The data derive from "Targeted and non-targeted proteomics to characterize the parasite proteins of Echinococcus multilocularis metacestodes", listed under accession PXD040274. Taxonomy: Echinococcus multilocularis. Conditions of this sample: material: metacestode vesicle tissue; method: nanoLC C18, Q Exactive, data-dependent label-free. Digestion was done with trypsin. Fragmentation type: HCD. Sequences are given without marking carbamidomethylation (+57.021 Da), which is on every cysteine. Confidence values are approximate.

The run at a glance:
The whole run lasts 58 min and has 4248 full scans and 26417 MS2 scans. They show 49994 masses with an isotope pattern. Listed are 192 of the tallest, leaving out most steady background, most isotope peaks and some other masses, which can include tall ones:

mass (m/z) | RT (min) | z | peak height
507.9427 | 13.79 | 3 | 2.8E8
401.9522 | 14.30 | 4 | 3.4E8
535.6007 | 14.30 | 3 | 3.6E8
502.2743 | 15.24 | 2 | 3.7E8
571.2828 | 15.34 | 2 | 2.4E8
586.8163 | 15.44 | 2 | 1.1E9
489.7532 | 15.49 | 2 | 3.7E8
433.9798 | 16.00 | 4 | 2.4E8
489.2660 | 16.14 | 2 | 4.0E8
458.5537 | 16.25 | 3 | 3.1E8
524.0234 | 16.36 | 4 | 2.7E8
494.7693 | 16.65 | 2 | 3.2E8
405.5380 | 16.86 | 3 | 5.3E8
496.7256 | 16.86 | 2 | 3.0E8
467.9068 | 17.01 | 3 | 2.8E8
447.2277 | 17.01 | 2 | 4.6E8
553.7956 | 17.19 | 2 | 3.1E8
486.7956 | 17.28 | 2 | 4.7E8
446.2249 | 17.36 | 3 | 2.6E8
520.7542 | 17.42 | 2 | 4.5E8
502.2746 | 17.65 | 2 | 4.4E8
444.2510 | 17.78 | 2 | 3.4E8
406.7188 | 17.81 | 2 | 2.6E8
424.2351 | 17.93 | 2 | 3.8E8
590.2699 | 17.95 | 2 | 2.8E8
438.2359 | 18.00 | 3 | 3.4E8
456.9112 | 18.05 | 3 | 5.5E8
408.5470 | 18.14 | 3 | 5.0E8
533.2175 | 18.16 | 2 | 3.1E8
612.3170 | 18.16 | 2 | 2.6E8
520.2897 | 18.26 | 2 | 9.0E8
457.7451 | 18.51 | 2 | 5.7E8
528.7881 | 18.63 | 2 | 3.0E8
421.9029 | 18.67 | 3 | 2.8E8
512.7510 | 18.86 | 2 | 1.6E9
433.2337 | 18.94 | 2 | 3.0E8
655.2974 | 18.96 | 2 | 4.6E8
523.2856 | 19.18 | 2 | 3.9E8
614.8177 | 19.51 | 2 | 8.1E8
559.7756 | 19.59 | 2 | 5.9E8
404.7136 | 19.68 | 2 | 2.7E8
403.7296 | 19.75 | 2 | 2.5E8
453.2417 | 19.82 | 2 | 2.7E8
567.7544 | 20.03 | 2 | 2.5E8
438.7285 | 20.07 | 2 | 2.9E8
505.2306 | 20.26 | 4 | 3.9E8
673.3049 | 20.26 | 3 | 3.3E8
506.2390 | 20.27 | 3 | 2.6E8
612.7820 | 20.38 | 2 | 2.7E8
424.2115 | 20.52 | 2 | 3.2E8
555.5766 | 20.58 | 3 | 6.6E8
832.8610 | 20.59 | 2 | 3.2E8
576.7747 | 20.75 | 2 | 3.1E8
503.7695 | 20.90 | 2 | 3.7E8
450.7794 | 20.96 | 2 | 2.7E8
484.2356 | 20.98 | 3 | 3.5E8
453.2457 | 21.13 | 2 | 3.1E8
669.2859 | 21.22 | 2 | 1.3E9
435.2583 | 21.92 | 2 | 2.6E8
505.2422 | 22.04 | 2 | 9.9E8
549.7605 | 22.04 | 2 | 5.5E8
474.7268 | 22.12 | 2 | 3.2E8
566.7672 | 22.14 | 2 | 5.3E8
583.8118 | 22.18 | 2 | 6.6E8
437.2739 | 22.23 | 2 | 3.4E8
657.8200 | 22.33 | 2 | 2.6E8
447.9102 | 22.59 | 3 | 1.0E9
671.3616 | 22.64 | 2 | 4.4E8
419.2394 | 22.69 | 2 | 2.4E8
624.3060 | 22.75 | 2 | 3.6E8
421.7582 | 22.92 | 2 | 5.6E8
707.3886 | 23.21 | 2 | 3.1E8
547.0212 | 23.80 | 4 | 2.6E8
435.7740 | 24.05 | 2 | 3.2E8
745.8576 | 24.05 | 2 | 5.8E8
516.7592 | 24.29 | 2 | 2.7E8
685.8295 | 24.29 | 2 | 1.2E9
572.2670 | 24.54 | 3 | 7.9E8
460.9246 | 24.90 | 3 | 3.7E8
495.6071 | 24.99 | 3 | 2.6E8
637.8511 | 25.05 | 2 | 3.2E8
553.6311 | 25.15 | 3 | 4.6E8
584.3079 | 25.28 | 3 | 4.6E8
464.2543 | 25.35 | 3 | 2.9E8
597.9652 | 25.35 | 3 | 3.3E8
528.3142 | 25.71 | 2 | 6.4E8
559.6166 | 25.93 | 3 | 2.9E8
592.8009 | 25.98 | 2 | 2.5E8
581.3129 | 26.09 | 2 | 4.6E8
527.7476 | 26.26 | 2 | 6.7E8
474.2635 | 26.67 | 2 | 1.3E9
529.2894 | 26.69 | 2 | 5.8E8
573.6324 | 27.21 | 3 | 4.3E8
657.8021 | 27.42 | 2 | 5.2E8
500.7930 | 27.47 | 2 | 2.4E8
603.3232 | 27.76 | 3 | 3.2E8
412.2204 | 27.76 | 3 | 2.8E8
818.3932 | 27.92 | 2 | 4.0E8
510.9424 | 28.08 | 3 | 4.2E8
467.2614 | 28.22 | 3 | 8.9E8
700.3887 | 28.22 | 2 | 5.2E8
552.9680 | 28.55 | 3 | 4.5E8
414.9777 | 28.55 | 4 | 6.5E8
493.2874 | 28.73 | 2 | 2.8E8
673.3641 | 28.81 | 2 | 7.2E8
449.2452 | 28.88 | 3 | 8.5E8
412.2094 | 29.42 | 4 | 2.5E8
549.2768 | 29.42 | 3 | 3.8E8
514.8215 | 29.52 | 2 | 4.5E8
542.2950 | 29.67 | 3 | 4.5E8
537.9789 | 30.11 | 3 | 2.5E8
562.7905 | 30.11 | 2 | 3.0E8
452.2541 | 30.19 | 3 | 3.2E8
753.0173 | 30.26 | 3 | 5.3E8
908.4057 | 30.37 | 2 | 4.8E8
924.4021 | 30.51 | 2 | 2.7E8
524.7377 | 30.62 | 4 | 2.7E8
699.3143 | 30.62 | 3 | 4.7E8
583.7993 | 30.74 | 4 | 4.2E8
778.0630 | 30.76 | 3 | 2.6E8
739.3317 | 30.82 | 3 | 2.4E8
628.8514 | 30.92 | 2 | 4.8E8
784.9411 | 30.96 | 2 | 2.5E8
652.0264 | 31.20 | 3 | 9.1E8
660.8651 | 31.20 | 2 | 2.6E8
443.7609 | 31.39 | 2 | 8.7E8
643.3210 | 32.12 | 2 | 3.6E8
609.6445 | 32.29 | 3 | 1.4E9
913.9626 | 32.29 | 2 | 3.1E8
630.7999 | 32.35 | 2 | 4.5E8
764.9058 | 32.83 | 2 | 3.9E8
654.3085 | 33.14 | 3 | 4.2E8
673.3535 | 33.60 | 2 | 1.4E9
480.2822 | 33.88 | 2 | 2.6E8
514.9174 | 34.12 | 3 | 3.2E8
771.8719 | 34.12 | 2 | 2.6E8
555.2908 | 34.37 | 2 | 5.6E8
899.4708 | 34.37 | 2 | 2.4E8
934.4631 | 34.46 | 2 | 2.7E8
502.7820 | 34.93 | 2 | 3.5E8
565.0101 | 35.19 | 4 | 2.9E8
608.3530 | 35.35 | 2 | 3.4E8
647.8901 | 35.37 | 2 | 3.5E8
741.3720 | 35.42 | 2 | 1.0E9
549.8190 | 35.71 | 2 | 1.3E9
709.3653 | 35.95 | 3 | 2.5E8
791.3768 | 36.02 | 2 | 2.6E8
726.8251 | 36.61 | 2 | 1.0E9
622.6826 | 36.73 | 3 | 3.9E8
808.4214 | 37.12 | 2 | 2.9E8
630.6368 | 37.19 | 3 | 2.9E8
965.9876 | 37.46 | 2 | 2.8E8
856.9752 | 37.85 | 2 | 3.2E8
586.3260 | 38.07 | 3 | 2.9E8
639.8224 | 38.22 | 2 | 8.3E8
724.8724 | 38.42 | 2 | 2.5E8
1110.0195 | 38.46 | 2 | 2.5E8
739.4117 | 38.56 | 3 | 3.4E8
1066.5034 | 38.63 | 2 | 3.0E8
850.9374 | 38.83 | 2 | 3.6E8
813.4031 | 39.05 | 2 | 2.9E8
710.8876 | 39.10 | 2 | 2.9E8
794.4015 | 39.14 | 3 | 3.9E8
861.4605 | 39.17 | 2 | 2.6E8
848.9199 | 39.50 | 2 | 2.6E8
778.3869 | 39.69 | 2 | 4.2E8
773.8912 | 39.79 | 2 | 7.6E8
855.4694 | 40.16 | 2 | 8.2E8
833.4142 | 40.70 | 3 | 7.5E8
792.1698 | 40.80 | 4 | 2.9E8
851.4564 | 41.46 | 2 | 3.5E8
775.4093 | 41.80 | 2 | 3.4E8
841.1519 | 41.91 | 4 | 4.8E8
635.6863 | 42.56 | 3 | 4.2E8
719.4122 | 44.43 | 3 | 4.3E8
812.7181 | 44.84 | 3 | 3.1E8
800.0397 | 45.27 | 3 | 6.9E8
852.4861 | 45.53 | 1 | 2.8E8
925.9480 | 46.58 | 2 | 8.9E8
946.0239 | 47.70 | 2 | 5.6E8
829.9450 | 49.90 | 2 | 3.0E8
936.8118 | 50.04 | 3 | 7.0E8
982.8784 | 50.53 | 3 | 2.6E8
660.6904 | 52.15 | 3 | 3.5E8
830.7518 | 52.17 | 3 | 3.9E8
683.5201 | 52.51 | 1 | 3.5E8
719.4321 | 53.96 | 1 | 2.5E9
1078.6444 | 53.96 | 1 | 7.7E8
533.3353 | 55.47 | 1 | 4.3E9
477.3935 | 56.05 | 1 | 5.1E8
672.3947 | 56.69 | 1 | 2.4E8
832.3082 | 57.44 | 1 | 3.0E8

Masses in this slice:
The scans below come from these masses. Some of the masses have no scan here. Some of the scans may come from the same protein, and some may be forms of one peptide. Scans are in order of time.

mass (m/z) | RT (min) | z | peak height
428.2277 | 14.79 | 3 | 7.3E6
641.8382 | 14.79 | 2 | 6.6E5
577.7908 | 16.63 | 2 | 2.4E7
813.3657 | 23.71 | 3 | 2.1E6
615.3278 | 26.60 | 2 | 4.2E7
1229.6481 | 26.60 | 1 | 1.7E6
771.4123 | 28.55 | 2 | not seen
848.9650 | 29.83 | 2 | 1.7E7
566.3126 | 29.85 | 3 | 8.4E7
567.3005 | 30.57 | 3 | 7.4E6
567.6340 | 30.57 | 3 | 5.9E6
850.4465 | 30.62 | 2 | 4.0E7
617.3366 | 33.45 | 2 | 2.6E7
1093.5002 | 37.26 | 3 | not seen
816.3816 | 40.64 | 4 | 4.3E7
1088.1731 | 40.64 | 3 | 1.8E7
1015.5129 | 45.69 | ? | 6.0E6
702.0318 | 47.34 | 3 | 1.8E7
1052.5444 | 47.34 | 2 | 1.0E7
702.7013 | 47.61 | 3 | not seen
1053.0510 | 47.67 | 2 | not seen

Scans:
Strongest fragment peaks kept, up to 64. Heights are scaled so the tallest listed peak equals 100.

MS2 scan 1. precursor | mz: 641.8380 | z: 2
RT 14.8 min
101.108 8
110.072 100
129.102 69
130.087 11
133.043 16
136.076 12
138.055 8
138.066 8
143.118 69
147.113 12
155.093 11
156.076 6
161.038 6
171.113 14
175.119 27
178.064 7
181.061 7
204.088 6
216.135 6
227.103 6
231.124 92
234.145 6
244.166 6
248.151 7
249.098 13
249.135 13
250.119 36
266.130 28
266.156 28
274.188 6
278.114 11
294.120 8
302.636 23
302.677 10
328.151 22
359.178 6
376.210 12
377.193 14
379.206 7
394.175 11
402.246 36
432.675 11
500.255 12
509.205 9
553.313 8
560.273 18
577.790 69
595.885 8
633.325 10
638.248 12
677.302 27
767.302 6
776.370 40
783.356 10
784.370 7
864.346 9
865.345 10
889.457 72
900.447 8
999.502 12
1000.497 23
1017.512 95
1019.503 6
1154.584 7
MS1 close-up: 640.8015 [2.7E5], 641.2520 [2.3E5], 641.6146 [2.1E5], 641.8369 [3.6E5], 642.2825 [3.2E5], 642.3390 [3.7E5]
Hits:
- KHQLVCDQVR (firm)
Protein: Alpha actinin sarcomeric (EmuJ_000856100, A0A068Y8Y2)
Annotated peaks:
- y1, 175.119
- y2, 274.188
- y3, 402.246
- y5, 677.302
- y6, 776.370
- y7, 889.457
- y8, 1017.512
- y9, 1154.584
- y9^2, 577.790
- b2, 266.156
- y8-H2O, 999.502
- y8-NH3, 1000.497
- b2-H2O, 248.151
- b2-NH3, 249.135
- b3-H2O, 376.210
- b3-NH3, 377.193
- a1, 101.108
- prec-NH3^2, 633.325
- int HQL, 379.206
- H immonium, 110.072
- C(cam) immonium, 133.043

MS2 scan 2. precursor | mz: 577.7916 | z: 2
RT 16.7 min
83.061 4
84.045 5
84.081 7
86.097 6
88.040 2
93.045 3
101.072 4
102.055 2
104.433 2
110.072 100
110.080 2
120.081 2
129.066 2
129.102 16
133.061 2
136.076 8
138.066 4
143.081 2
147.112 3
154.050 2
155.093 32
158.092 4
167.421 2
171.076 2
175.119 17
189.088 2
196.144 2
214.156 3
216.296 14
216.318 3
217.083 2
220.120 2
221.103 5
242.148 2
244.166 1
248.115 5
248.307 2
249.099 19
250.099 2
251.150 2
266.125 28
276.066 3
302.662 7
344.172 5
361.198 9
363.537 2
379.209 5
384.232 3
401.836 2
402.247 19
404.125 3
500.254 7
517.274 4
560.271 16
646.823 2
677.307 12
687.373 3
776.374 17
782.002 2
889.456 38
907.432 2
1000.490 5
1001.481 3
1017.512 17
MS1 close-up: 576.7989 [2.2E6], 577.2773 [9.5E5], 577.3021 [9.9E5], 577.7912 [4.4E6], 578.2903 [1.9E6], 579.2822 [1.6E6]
Relative to scan 1, the neutral mass is about 128.09 Da lighter. The peaks in common include that scan's y1, y3, y5, y6, y7 and y8.
Hits:
- HQLVCDQVR (firm)
Protein: Alpha actinin sarcomeric (EmuJ_000856100, A0A068Y8Y2)
Annotated peaks:
- y1, 175.119
- y3, 402.247
- y4, 517.274
- y5, 677.307
- y6, 776.374
- y7, 889.456
- y8, 1017.512
- b2, 266.125
- b3, 379.209
- y1-NH3, 158.092
- y8-NH3, 1000.490
- b2-H2O, 248.115
- b2-NH3, 249.099
- b3-H2O, 361.198
- int QL-CO, 214.156
- int QL, 242.148
- int CD, 276.066
- int CDQ, 404.125
- Q-NH3 immonium, 84.045
- L/I immonium, 86.097
- D immonium, 88.040
- Q immonium, 101.072
- H immonium, 110.072

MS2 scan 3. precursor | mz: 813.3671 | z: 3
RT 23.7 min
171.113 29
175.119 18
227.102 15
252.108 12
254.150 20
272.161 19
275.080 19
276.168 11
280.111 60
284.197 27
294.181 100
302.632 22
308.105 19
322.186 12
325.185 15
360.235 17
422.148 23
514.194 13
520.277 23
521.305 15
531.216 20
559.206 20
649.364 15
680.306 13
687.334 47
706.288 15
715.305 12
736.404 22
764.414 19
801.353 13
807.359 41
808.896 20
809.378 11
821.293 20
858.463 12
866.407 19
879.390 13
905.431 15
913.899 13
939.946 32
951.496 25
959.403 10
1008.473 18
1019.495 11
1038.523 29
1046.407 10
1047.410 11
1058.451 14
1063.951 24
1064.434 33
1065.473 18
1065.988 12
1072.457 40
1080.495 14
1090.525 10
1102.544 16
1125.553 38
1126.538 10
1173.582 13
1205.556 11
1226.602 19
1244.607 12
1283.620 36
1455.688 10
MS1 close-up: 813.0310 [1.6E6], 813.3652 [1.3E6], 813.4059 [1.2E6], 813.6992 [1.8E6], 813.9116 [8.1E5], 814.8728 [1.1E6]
Hits:
- CFNHFDKDHTGRLECPEFK with an M+1 precursor (firm)
Protein: Alpha actinin sarcomeric (EmuJ_000856100, A0A068Y8Y2)
Annotated peaks:
- y2, 294.181
- y4, 520.277
- y5, 680.306
- y11^2, 687.334
- y13^2, 808.896
- y14^2, 866.407
- y15^2, 939.946
- y16^2, 1008.473
- b2, 308.105
- b3, 422.148
- b4, 559.206
- b4^2, 280.111
- b6, 821.293
- b8, 1064.434
- b14^2, 879.390
- b15^2, 959.403
- b17^2, 1072.457
- y2-H2O, 276.168
- b8-H2O, 1046.407
- b8-NH3, 1047.410
- b17-NH3^2, 1063.951
- a4, 531.216
- prec-NH3^3, 807.359
- int PE, 227.102
- int NH, 252.108

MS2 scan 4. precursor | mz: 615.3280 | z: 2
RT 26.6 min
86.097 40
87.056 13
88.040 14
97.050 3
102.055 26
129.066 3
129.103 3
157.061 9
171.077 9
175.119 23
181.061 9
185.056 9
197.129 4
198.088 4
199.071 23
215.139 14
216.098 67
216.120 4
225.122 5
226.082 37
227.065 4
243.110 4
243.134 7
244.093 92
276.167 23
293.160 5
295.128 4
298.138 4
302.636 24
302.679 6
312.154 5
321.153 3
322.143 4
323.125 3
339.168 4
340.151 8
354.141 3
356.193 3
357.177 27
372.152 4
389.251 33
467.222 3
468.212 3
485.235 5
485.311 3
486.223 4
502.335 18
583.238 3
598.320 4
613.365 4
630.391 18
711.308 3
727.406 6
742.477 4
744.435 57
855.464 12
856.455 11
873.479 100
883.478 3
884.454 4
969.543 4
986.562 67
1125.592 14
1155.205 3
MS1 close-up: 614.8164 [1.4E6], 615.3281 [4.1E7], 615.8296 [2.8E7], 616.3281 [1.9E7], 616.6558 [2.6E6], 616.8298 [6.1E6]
Hits:
- NEIENQILTR (firm)
Protein: Alpha actinin sarcomeric (EmuJ_000856100, A0A068Y8Y2)
Annotated peaks:
- y1, 175.119
- y2, 276.167
- y3, 389.251
- y4, 502.335
- y5, 630.391
- y6, 744.435
- y7, 873.479
- y8, 986.562
- b2, 244.093
- b3, 357.177
- b4, 486.223
- y4-NH3, 485.311
- y5-NH3, 613.365
- y6-NH3, 727.406
- y7-H2O, 855.464
- y7-NH3, 856.455
- y8-NH3, 969.543
- b2-H2O, 226.082
- b2-NH3, 227.065
- b3-H2O, 339.168
- b3-NH3, 340.151
- b4-H2O, 468.212
- b5-NH3, 583.238
- a1, 87.056
- a2, 216.098
- int LT-H2O, 197.129
- int LT, 215.139
- int EI-H2O, 225.122
- int NQ, 243.110
- int EI, 243.134
- int ENQ-H2O, 354.141
- int NQI, 356.193
- int ENQ, 372.152
- int IENQ, 485.235
- L/I immonium, 86.097
- E immonium, 102.055

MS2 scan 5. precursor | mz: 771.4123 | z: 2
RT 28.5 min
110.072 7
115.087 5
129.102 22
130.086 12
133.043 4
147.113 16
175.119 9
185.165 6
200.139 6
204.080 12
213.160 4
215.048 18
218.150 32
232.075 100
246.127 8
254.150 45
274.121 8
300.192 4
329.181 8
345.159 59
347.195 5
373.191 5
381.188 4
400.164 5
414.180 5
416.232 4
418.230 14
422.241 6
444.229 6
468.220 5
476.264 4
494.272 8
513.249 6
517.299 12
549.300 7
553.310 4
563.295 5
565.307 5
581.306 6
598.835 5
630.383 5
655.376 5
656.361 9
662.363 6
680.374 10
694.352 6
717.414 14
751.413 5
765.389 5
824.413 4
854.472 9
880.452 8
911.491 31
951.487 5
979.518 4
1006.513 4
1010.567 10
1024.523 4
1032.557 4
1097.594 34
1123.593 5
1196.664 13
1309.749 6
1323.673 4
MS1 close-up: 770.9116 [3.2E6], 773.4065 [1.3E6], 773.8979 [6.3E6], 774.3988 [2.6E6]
Hits:
- ACLVSVGHSIVAEAK with an M+1 precursor (firm)
Protein: Alpha actinin sarcomeric (EmuJ_000856100, A0A068Y8Y2)
Annotated peaks:
- y1, 147.113
- y2, 218.150
- y3, 347.195
- y4, 418.230
- y5, 517.299
- y6, 630.383
- y7, 717.414
- y8, 854.472
- y9, 911.491
- y10, 1010.567
- y11, 1097.594
- y11^2, 549.300
- y12, 1196.664
- y12^2, 598.835
- y13, 1309.749
- y13^2, 655.376
- b2, 232.075
- b3, 345.159
- b4, 444.229
- b8, 824.413
- b10, 1024.523
- b11, 1123.593
- b13, 1323.673
- y1-H2O, 129.102
- y1-NH3, 130.086
- y2-H2O, 200.139
- y3-H2O, 329.181
- b5-H2O, 513.249
- b10-H2O, 1006.513
- a2, 204.080
- a4, 416.232
- int LV-CO, 185.165
- int LV, 213.160
- int CL-CO, 246.127
- int CL, 274.121
- int LVS, 300.192
- int CLV, 373.191
- int SVGH, 381.188
- H immonium, 110.072
- C(cam) immonium, 133.043

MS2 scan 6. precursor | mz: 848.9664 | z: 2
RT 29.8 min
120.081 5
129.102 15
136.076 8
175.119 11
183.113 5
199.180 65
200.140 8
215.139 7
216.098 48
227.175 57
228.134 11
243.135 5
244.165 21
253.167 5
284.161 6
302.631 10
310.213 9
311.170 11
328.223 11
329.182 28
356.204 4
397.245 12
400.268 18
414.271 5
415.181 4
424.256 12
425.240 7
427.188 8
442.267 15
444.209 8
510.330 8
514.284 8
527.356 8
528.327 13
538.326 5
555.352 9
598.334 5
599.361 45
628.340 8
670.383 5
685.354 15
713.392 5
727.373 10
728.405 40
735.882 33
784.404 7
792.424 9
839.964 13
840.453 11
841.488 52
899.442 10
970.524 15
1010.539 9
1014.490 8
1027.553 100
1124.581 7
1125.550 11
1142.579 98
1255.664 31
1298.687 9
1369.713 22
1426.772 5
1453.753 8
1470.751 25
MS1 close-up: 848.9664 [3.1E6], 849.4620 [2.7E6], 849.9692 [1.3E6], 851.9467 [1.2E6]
Hits:
- LLTNLDGELEAQRPK (firm)
Protein: Alpha actinin sarcomeric (EmuJ_000856100, A0A068Y8Y2)
Annotated peaks:
- y2, 244.165
- y3, 400.268
- y4, 528.327
- y5, 599.361
- y6, 728.405
- y7, 841.488
- y8, 970.524
- y9, 1027.553
- y9^2, 514.284
- y10, 1142.579
- y11, 1255.664
- y11^2, 628.340
- y12, 1369.713
- y12^2, 685.354
- y13, 1470.751
- y13^2, 735.882
- y14^2, 792.424
- b2, 227.175
- b3, 328.223
- b4, 442.267
- b5, 555.352
- b6, 670.383
- b13, 1453.753
- y1-H2O, 129.102
- y9-NH3, 1010.539
- y10-H2O, 1124.581
- y10-NH3, 1125.550
- b3-H2O, 310.213
- b4-H2O, 424.256
- b4-NH3, 425.240
- b5-NH3, 538.326
- a2, 199.180
- a4, 414.271
- a5, 527.356
- prec-H2O^2, 839.964
- prec-NH3^2, 840.453
- int NL-CO, 200.140
- int LT, 215.139
- int TN, 216.098
- int NL, 228.134
- int EL, 243.135
- int LTN-H2O, 311.170
- int LTN, 329.182
- int AQR, 356.204
- int LDGE, 415.181
- int TNLD, 444.209

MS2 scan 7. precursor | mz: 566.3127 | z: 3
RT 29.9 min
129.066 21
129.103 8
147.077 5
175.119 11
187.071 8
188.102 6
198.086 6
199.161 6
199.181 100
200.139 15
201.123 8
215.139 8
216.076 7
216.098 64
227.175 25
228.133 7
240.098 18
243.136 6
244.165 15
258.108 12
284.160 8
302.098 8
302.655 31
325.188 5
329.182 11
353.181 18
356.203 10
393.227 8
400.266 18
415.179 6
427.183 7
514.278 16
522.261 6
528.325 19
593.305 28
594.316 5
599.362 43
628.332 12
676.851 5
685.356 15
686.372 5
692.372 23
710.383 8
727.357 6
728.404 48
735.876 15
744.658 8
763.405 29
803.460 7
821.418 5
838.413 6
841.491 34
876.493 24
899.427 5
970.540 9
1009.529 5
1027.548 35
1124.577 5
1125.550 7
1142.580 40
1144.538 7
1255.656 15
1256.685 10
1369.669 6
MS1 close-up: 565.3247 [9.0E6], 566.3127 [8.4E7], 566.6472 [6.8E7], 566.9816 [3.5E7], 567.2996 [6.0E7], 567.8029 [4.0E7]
The same neutral mass as scan 6, in a different charge state and at about the same time. Recurring here: scan 6's y8, y9, y9^2, y10, y11, y11^2, y12^2 and y13^2.
Hits:
- LLTNLDGELEAQRPK (firm)
Protein: Alpha actinin sarcomeric (EmuJ_000856100, A0A068Y8Y2)
Annotated peaks:
- y2, 244.165
- y3, 400.266
- y4, 528.325
- y5, 599.362
- y6, 728.404
- y7, 841.491
- y8, 970.540
- y9, 1027.548
- y9^2, 514.278
- y10, 1142.580
- y11, 1255.656
- y11^2, 628.332
- y12^2, 685.356
- y13^2, 735.876
- b2, 227.175
- y1-H2O, 129.103
- y9-H2O, 1009.529
- y10-H2O, 1124.577
- y10-NH3, 1125.550
- y12-NH3^2, 676.851
- y13-NH3^2, 727.357
- a2, 199.181
- int GE, 187.071
- int TN-CO, 188.102
- int TN-H2O, 198.086
- int NL-CO, 200.139
- int LT, 215.139
- int TN, 216.098
- int NL, 228.133
- int EL, 243.136
- int DGE, 302.098
- int LTN, 329.182
- int AQR, 356.203
- int LDGE, 415.179

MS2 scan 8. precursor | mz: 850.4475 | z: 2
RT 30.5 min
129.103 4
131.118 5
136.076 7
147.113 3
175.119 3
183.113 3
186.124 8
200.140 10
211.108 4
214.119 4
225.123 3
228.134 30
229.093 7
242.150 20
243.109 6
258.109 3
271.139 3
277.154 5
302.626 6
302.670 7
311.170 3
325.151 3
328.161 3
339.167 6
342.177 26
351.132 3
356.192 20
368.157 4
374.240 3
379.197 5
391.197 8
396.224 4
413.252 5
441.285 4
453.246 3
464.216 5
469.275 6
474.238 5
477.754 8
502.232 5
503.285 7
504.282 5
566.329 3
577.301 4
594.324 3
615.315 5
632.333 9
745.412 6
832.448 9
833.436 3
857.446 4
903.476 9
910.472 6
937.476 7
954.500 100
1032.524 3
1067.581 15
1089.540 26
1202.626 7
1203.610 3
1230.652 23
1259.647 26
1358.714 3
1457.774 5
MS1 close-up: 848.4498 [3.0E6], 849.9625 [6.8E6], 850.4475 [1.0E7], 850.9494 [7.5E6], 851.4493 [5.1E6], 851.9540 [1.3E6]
Hits:
- LNNVGLGEASLEEQVK (firm)
Protein: Alpha actinin sarcomeric (EmuJ_000856100, A0A068Y8Y2)
Annotated peaks:
- y1, 147.113
- y3, 374.240
- y4, 503.285
- y5, 632.333
- y6, 745.412
- y7, 832.448
- y8, 903.476
- y9, 1032.524
- y10, 1089.540
- y11, 1202.626
- y12, 1259.647
- y13, 1358.714
- b2, 228.134
- b3, 342.177
- y1-H2O, 129.103
- b2-NH3, 211.108
- b3-NH3, 325.151
- b6-NH3, 594.324
- b10-H2O, 937.476
- a2, 200.140
- int GEA, 258.109
- int NVG, 271.139
- int NNV, 328.161
Another precursor seems to contribute: LQNIYLPPTQASTPR (2+, m/z 849.96): y1 175.119, b2 242.150, b3 356.192, b4 469.275, y8 857.446, y9 954.500, y10 1067.581, y11 1230.652, y13 1457.774

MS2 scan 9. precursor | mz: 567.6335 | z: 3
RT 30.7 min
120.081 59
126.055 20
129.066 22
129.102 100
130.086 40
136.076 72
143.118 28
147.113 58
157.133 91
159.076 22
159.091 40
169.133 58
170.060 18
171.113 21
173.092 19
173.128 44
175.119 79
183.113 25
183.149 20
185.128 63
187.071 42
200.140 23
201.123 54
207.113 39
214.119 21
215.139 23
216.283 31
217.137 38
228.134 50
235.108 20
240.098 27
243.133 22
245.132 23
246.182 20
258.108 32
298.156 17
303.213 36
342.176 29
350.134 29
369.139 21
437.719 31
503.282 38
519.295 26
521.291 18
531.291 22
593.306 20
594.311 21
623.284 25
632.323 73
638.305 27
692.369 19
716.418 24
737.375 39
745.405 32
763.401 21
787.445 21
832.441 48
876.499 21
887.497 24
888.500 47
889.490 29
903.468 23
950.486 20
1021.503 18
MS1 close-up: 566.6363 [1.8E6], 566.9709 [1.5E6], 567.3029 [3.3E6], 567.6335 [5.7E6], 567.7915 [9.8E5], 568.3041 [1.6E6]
Hits:
- LNNVGLGEASLEEQVK with an M+1 precursor (firm)
Protein: Alpha actinin sarcomeric (EmuJ_000856100, A0A068Y8Y2)
Annotated peaks:
- y1, 147.113
- y2, 246.182
- y4, 503.282
- y5, 632.323
- y6, 745.405
- y7, 832.441
- y8, 903.468
- b2, 228.134
- b3, 342.176
- y1-H2O, 129.102
- y1-NH3, 130.086
- y11-NH3^2, 593.306
- a2, 200.140
- int GEA-H2O, 240.098
- int GEA, 258.108

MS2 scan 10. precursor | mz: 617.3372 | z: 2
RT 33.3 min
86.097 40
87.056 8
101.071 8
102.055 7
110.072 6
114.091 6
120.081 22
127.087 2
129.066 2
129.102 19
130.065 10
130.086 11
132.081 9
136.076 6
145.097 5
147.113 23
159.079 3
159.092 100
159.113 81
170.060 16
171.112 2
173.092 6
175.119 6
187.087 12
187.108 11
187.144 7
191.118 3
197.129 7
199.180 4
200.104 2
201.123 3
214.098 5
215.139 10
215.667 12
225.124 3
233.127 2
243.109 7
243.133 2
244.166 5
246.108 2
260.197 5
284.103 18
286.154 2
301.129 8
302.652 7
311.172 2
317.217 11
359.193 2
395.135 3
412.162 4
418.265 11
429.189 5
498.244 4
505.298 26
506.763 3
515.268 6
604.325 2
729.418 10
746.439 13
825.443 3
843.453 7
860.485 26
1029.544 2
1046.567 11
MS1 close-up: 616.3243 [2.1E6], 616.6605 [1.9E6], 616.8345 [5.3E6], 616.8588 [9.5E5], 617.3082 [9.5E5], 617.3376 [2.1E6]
Hits:
- SVWNQLSTGLK with an M+1 precursor (firm)
Protein: Alpha actinin sarcomeric (EmuJ_000856100, A0A068Y8Y2)
Annotated peaks:
- y1, 147.113
- y2, 260.197
- y3, 317.217
- y4, 418.265
- y5, 505.298
- y7, 746.439
- y8, 860.485
- y9, 1046.567
- b2, 187.108
- y1-H2O, 129.102
- y1-NH3, 130.086
- y7-NH3, 729.418
- y8-NH3, 843.453
- y9-NH3, 1029.544
- y9-NH3^2, 515.268
- a2, 159.113
- int GL, 171.112
- int LS, 201.123
- int NQ, 243.109
- int STG, 246.108
- int VW, 286.154
- int WN, 301.129
- int LSTG, 359.193
- int WNQ, 429.189
- L/I immonium, 86.097
- N immonium, 87.056
- Q immonium, 101.071
- W immonium, 159.092

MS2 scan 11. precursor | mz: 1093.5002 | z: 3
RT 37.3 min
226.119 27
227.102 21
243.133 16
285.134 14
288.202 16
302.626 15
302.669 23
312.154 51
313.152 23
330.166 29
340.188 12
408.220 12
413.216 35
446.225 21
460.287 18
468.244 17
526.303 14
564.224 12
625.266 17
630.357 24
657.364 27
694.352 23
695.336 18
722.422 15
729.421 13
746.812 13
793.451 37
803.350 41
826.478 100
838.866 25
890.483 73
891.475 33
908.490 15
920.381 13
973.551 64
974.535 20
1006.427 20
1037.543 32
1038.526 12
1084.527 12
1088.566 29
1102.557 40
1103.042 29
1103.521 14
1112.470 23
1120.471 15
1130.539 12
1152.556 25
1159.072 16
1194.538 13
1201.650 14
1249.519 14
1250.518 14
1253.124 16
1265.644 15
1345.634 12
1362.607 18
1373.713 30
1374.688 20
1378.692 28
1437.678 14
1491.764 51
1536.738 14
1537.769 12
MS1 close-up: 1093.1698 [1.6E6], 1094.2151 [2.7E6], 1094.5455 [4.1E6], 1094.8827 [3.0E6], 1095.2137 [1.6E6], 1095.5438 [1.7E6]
Hits:
- LSELEDCHQHLQDAYGDLDFPVSM[Oxidation]ATLR with an M+2 precursor (firm)
Protein: Alpha actinin sarcomeric (EmuJ_000856100, A0A068Y8Y2)
Annotated peaks:
- y2, 288.202
- y4, 460.287
- y6, 694.352
- y8, 890.483
- y9, 1037.543
- y10, 1152.556
- y11, 1265.644
- y13, 1437.678
- b3, 330.166
- b9, 1112.470
- b10, 1249.519
- b10^2, 625.266
- b11, 1362.607
- b13^2, 803.350
- b14^2, 838.866
- b17^2, 1006.427
- b19^2, 1120.471
- y6-CH4SO, 630.357
- y7-CH4SO, 729.421
- y8-CH4SO, 826.478
- y10-CH4SO, 1088.566
- y11-CH4SO, 1201.650
- b3-H2O, 312.154
- b10 M+1, 1250.518

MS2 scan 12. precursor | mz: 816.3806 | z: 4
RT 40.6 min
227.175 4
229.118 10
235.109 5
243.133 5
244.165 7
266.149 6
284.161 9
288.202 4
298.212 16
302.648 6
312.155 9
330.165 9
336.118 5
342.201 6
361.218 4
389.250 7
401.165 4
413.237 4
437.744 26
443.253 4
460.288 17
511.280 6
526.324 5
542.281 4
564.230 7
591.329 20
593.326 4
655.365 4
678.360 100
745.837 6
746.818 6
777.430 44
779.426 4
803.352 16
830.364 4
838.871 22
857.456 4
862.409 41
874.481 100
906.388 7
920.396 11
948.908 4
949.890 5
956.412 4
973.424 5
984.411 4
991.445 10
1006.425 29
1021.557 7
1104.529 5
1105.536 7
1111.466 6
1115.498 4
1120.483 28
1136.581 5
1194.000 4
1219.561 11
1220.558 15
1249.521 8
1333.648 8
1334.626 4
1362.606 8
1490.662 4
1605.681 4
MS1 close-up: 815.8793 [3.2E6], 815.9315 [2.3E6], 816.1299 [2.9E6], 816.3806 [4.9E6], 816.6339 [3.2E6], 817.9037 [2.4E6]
Hits:
- LSELEDCHQHLQDAYGDLDFPVSMATLR with an M+2 precursor (firm)
Protein: Alpha actinin sarcomeric (EmuJ_000856100, A0A068Y8Y2)
Annotated peaks:
- y2, 288.202
- y3, 389.250
- y4, 460.288
- y5, 591.329
- y6, 678.360
- y7, 777.430
- y8, 874.481
- y8^2, 437.744
- y9, 1021.557
- y9^2, 511.280
- y10, 1136.581
- b3, 330.165
- b4, 443.253
- b8, 984.411
- b10, 1249.521
- b11, 1362.606
- b12, 1490.662
- b12^2, 745.837
- b13, 1605.681
- b13^2, 803.352
- b14^2, 838.871
- b15^2, 920.396
- b16^2, 948.908
- b17^2, 1006.425
- b19^2, 1120.483
- b20^2, 1194.000
- y8-NH3, 857.456
- b3-H2O, 312.155
- b14-NH3^2, 830.364
- b19-H2O^2, 1111.466
- a8, 956.412
- int DL, 229.118
- int AY, 235.109
- int EL, 243.133
- int PVS-H2O, 266.149
- int PVS, 284.161
- int YGD, 336.118
- int GDLD, 401.165

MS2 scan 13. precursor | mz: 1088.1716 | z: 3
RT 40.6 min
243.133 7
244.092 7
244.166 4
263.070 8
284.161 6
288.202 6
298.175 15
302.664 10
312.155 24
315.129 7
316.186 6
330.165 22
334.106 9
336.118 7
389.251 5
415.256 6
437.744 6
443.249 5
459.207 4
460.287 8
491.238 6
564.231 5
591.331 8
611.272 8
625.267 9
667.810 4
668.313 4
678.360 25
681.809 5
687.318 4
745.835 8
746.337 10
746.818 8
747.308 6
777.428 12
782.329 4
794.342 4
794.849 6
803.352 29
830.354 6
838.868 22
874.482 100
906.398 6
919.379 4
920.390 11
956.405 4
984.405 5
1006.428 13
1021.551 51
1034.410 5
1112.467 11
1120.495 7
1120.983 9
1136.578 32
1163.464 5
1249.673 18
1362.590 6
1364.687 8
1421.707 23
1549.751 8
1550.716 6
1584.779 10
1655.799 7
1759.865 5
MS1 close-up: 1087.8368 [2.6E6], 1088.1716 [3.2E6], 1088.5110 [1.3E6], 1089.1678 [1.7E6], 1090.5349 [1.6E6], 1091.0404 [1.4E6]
Hits:
- LSELEDCHQHLQDAYGDLDFPVSMATLR with an M+2 precursor (firm)
Protein: Alpha actinin sarcomeric (EmuJ_000856100, A0A068Y8Y2)
Annotated peaks:
- y2, 288.202
- y3, 389.251
- y4, 460.287
- y5, 591.331
- y6, 678.360
- y7, 777.428
- y8, 874.482
- y8^2, 437.744
- y9, 1021.551
- y10, 1136.578
- y11, 1249.673
- y12, 1364.687
- y13, 1421.707
- y14, 1584.779
- y15, 1655.799
- b3, 330.165
- b4, 443.249
- b6, 687.318
- b8, 984.405
- b9, 1112.467
- b10^2, 625.267
- b11^2, 681.809
- b12^2, 745.835
- b13^2, 803.352
- b14^2, 838.868
- b15^2, 920.390
- b17^2, 1006.428
- b19^2, 1120.495
- b3-H2O, 312.155
- b13-H2O^2, 794.342
- b13-NH3^2, 794.849
- b14-NH3^2, 830.354
- a4, 415.256
- int EL, 243.133
- int QD, 244.092
- int PVS, 284.161
- int QDA, 315.129
- int YGD, 336.118
- int SELE, 459.207
- b12^2 M+1, 746.337

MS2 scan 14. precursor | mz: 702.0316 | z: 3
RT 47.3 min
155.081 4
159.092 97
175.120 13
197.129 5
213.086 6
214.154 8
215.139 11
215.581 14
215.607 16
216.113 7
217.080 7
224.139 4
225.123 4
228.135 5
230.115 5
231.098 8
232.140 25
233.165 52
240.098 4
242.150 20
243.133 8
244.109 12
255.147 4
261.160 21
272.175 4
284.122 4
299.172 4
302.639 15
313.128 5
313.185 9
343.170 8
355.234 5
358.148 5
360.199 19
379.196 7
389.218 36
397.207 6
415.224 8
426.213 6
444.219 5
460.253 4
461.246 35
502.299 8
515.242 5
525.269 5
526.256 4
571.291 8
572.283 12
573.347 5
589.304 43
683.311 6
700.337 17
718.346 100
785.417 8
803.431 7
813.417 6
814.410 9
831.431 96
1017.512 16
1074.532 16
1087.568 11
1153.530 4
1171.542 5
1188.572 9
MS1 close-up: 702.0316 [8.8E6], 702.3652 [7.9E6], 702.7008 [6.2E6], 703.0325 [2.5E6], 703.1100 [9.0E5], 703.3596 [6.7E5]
Hits:
- FIQLATELNGWLEQTQGR (firm)
Protein: Alpha actinin sarcomeric (EmuJ_000856100, A0A068Y8Y2)
Annotated peaks:
- y1, 175.120
- y2, 232.140
- y3, 360.199
- y4, 461.246
- y5, 589.304
- y6, 718.346
- y7, 831.431
- y8, 1017.512
- y9, 1074.532
- y10, 1188.572
- b2, 261.160
- b3, 389.218
- b4, 502.299
- b7, 803.431
- b10, 1087.568
- y3-NH3, 343.170
- y4-NH3, 444.219
- y5-H2O, 571.291
- y5-NH3, 572.283
- y6-H2O, 700.337
- y7-H2O, 813.417
- y7-NH3, 814.410
- y10-NH3, 1171.542
- b7-H2O, 785.417
- a2, 233.165
- int TE-H2O, 213.086
- int IQ-CO, 214.154
- int EL-CO, 215.139
- int GW-CO, 216.113
- int EL-H2O, 225.123
- int LN, 228.135
- int QT, 230.115
- int TE, 231.098
- int IQ, 242.150
- int EL, 243.133
- int GW, 244.109
- int QLA, 313.185
- int IQL, 355.234
- int NGW, 358.148
- W immonium, 159.092

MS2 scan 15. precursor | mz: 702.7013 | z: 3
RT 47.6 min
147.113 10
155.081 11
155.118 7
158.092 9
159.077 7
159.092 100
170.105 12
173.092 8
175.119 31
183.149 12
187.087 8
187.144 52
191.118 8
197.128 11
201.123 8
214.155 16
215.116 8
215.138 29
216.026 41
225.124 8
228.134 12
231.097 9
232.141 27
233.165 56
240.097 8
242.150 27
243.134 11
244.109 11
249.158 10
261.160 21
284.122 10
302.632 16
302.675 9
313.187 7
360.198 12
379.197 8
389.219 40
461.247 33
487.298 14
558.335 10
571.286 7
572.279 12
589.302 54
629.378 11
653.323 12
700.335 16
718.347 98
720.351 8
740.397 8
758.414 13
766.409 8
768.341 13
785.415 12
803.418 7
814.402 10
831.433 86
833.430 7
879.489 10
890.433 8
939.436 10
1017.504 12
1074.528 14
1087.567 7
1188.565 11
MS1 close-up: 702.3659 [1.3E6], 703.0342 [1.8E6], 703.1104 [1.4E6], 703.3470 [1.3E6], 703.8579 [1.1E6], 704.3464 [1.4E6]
Hits:
- FIQLATELNGWLEQTQGR with an M+2 precursor (firm)
Protein: Alpha actinin sarcomeric (EmuJ_000856100, A0A068Y8Y2)
Annotated peaks:
- y1, 175.119
- y2, 232.141
- y3, 360.198
- y4, 461.247
- y5, 589.302
- y6, 718.347
- y7, 831.433
- y8, 1017.504
- y9, 1074.528
- y10, 1188.565
- b2, 261.160
- b3, 389.219
- b7, 803.418
- b10, 1087.567
- y1-NH3, 158.092
- y2-NH3, 215.116
- y5-H2O, 571.286
- y5-NH3, 572.279
- y6-H2O, 700.335
- y7-NH3, 814.402
- b7-H2O, 785.415
- a2, 233.165
- int AT-H2O, 155.081
- int AT, 173.092
- int IQ-CO, 214.155
- int EL-CO, 215.138
- int EL-H2O, 225.124
- int LN, 228.134
- int TE, 231.097
- int IQ, 242.150
- int EL, 243.134
- int GW, 244.109
- int QLA, 313.187
- W immonium, 159.092

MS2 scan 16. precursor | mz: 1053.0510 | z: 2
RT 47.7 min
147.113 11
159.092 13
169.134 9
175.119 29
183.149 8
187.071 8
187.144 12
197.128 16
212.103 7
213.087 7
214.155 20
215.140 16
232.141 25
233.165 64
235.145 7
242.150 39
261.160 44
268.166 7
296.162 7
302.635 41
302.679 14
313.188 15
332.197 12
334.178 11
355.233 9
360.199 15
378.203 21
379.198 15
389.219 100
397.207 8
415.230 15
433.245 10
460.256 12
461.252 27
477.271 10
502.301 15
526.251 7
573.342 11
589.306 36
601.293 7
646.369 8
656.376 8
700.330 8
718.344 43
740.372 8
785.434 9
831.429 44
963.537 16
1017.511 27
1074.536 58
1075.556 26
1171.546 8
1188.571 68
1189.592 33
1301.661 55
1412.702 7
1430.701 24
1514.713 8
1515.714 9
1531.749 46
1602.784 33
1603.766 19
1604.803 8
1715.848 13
Hits:
- FIQLATELNGWLEQTQGR with an M+1 precursor (firm)
Protein: Alpha actinin sarcomeric (EmuJ_000856100, A0A068Y8Y2)
Annotated peaks:
- y1, 175.119
- y2, 232.141
- y3, 360.199
- y4, 461.252
- y5, 589.306
- y6, 718.344
- y7, 831.429
- y8, 1017.511
- y9, 1074.536
- y10, 1188.571
- y11, 1301.661
- y12, 1430.701
- y13, 1531.749
- y14, 1602.784
- b2, 261.160
- b3, 389.219
- b4, 502.301
- b5, 573.342
- y10-NH3, 1171.546
- y12-H2O, 1412.702
- y13-NH3, 1514.713
- b6-H2O, 656.376
- a2, 233.165
- int IQ-CO, 214.155
- int IQ, 242.150
- int QLA, 313.188
- int IQL, 355.233
- W immonium, 159.092
- y13-NH3 M+1, 1515.714

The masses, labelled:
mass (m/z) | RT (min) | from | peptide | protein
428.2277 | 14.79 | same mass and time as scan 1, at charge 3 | KHQLVCDQVR | Alpha actinin sarcomeric (A0A068Y8Y2)
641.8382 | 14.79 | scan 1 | KHQLVCDQVR | Alpha actinin sarcomeric (A0A068Y8Y2)
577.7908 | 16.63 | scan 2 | HQLVCDQVR | Alpha actinin sarcomeric (A0A068Y8Y2)
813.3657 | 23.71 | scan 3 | CFNHFDKDHTGRLECPEFK with an M+1 precursor | Alpha actinin sarcomeric (A0A068Y8Y2)
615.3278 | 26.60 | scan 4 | NEIENQILTR | Alpha actinin sarcomeric (A0A068Y8Y2)
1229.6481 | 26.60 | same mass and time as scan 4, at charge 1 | NEIENQILTR | Alpha actinin sarcomeric (A0A068Y8Y2)
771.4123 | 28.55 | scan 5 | ACLVSVGHSIVAEAK with an M+1 precursor | Alpha actinin sarcomeric (A0A068Y8Y2)
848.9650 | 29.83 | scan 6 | LLTNLDGELEAQRPK | Alpha actinin sarcomeric (A0A068Y8Y2)
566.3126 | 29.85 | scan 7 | LLTNLDGELEAQRPK | Alpha actinin sarcomeric (A0A068Y8Y2)
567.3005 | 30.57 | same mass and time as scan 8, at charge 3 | LNNVGLGEASLEEQVK | Alpha actinin sarcomeric (A0A068Y8Y2)
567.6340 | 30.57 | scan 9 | LNNVGLGEASLEEQVK with an M+1 precursor | Alpha actinin sarcomeric (A0A068Y8Y2)
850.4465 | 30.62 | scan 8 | LNNVGLGEASLEEQVK | Alpha actinin sarcomeric (A0A068Y8Y2)
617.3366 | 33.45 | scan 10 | SVWNQLSTGLK with an M+1 precursor | Alpha actinin sarcomeric (A0A068Y8Y2)
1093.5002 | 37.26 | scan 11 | LSELEDCHQHLQDAYGDLDFPVSM[Oxidation]ATLR with an M+2 precursor | Alpha actinin sarcomeric (A0A068Y8Y2)
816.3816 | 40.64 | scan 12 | LSELEDCHQHLQDAYGDLDFPVSMATLR with an M+2 precursor | Alpha actinin sarcomeric (A0A068Y8Y2)
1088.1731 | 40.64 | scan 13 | LSELEDCHQHLQDAYGDLDFPVSMATLR with an M+2 precursor | Alpha actinin sarcomeric (A0A068Y8Y2)
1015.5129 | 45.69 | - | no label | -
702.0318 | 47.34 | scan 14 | FIQLATELNGWLEQTQGR | Alpha actinin sarcomeric (A0A068Y8Y2)
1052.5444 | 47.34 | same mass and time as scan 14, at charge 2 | FIQLATELNGWLEQTQGR | Alpha actinin sarcomeric (A0A068Y8Y2)
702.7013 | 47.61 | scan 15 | FIQLATELNGWLEQTQGR with an M+2 precursor | Alpha actinin sarcomeric (A0A068Y8Y2)
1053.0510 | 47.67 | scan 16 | FIQLATELNGWLEQTQGR with an M+1 precursor | Alpha actinin sarcomeric (A0A068Y8Y2)

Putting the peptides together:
- Scans 1, 2, 3, 4, 5, 6, 7, 8, 9, 10, 11, 12, 13, 14, 15 and 16: 10 peptides of Alpha actinin sarcomeric (EmuJ_000856100, A0A068Y8Y2). These scans cover residues 635-644, 647-734, 738-747 and 763-796 of its 958 residues.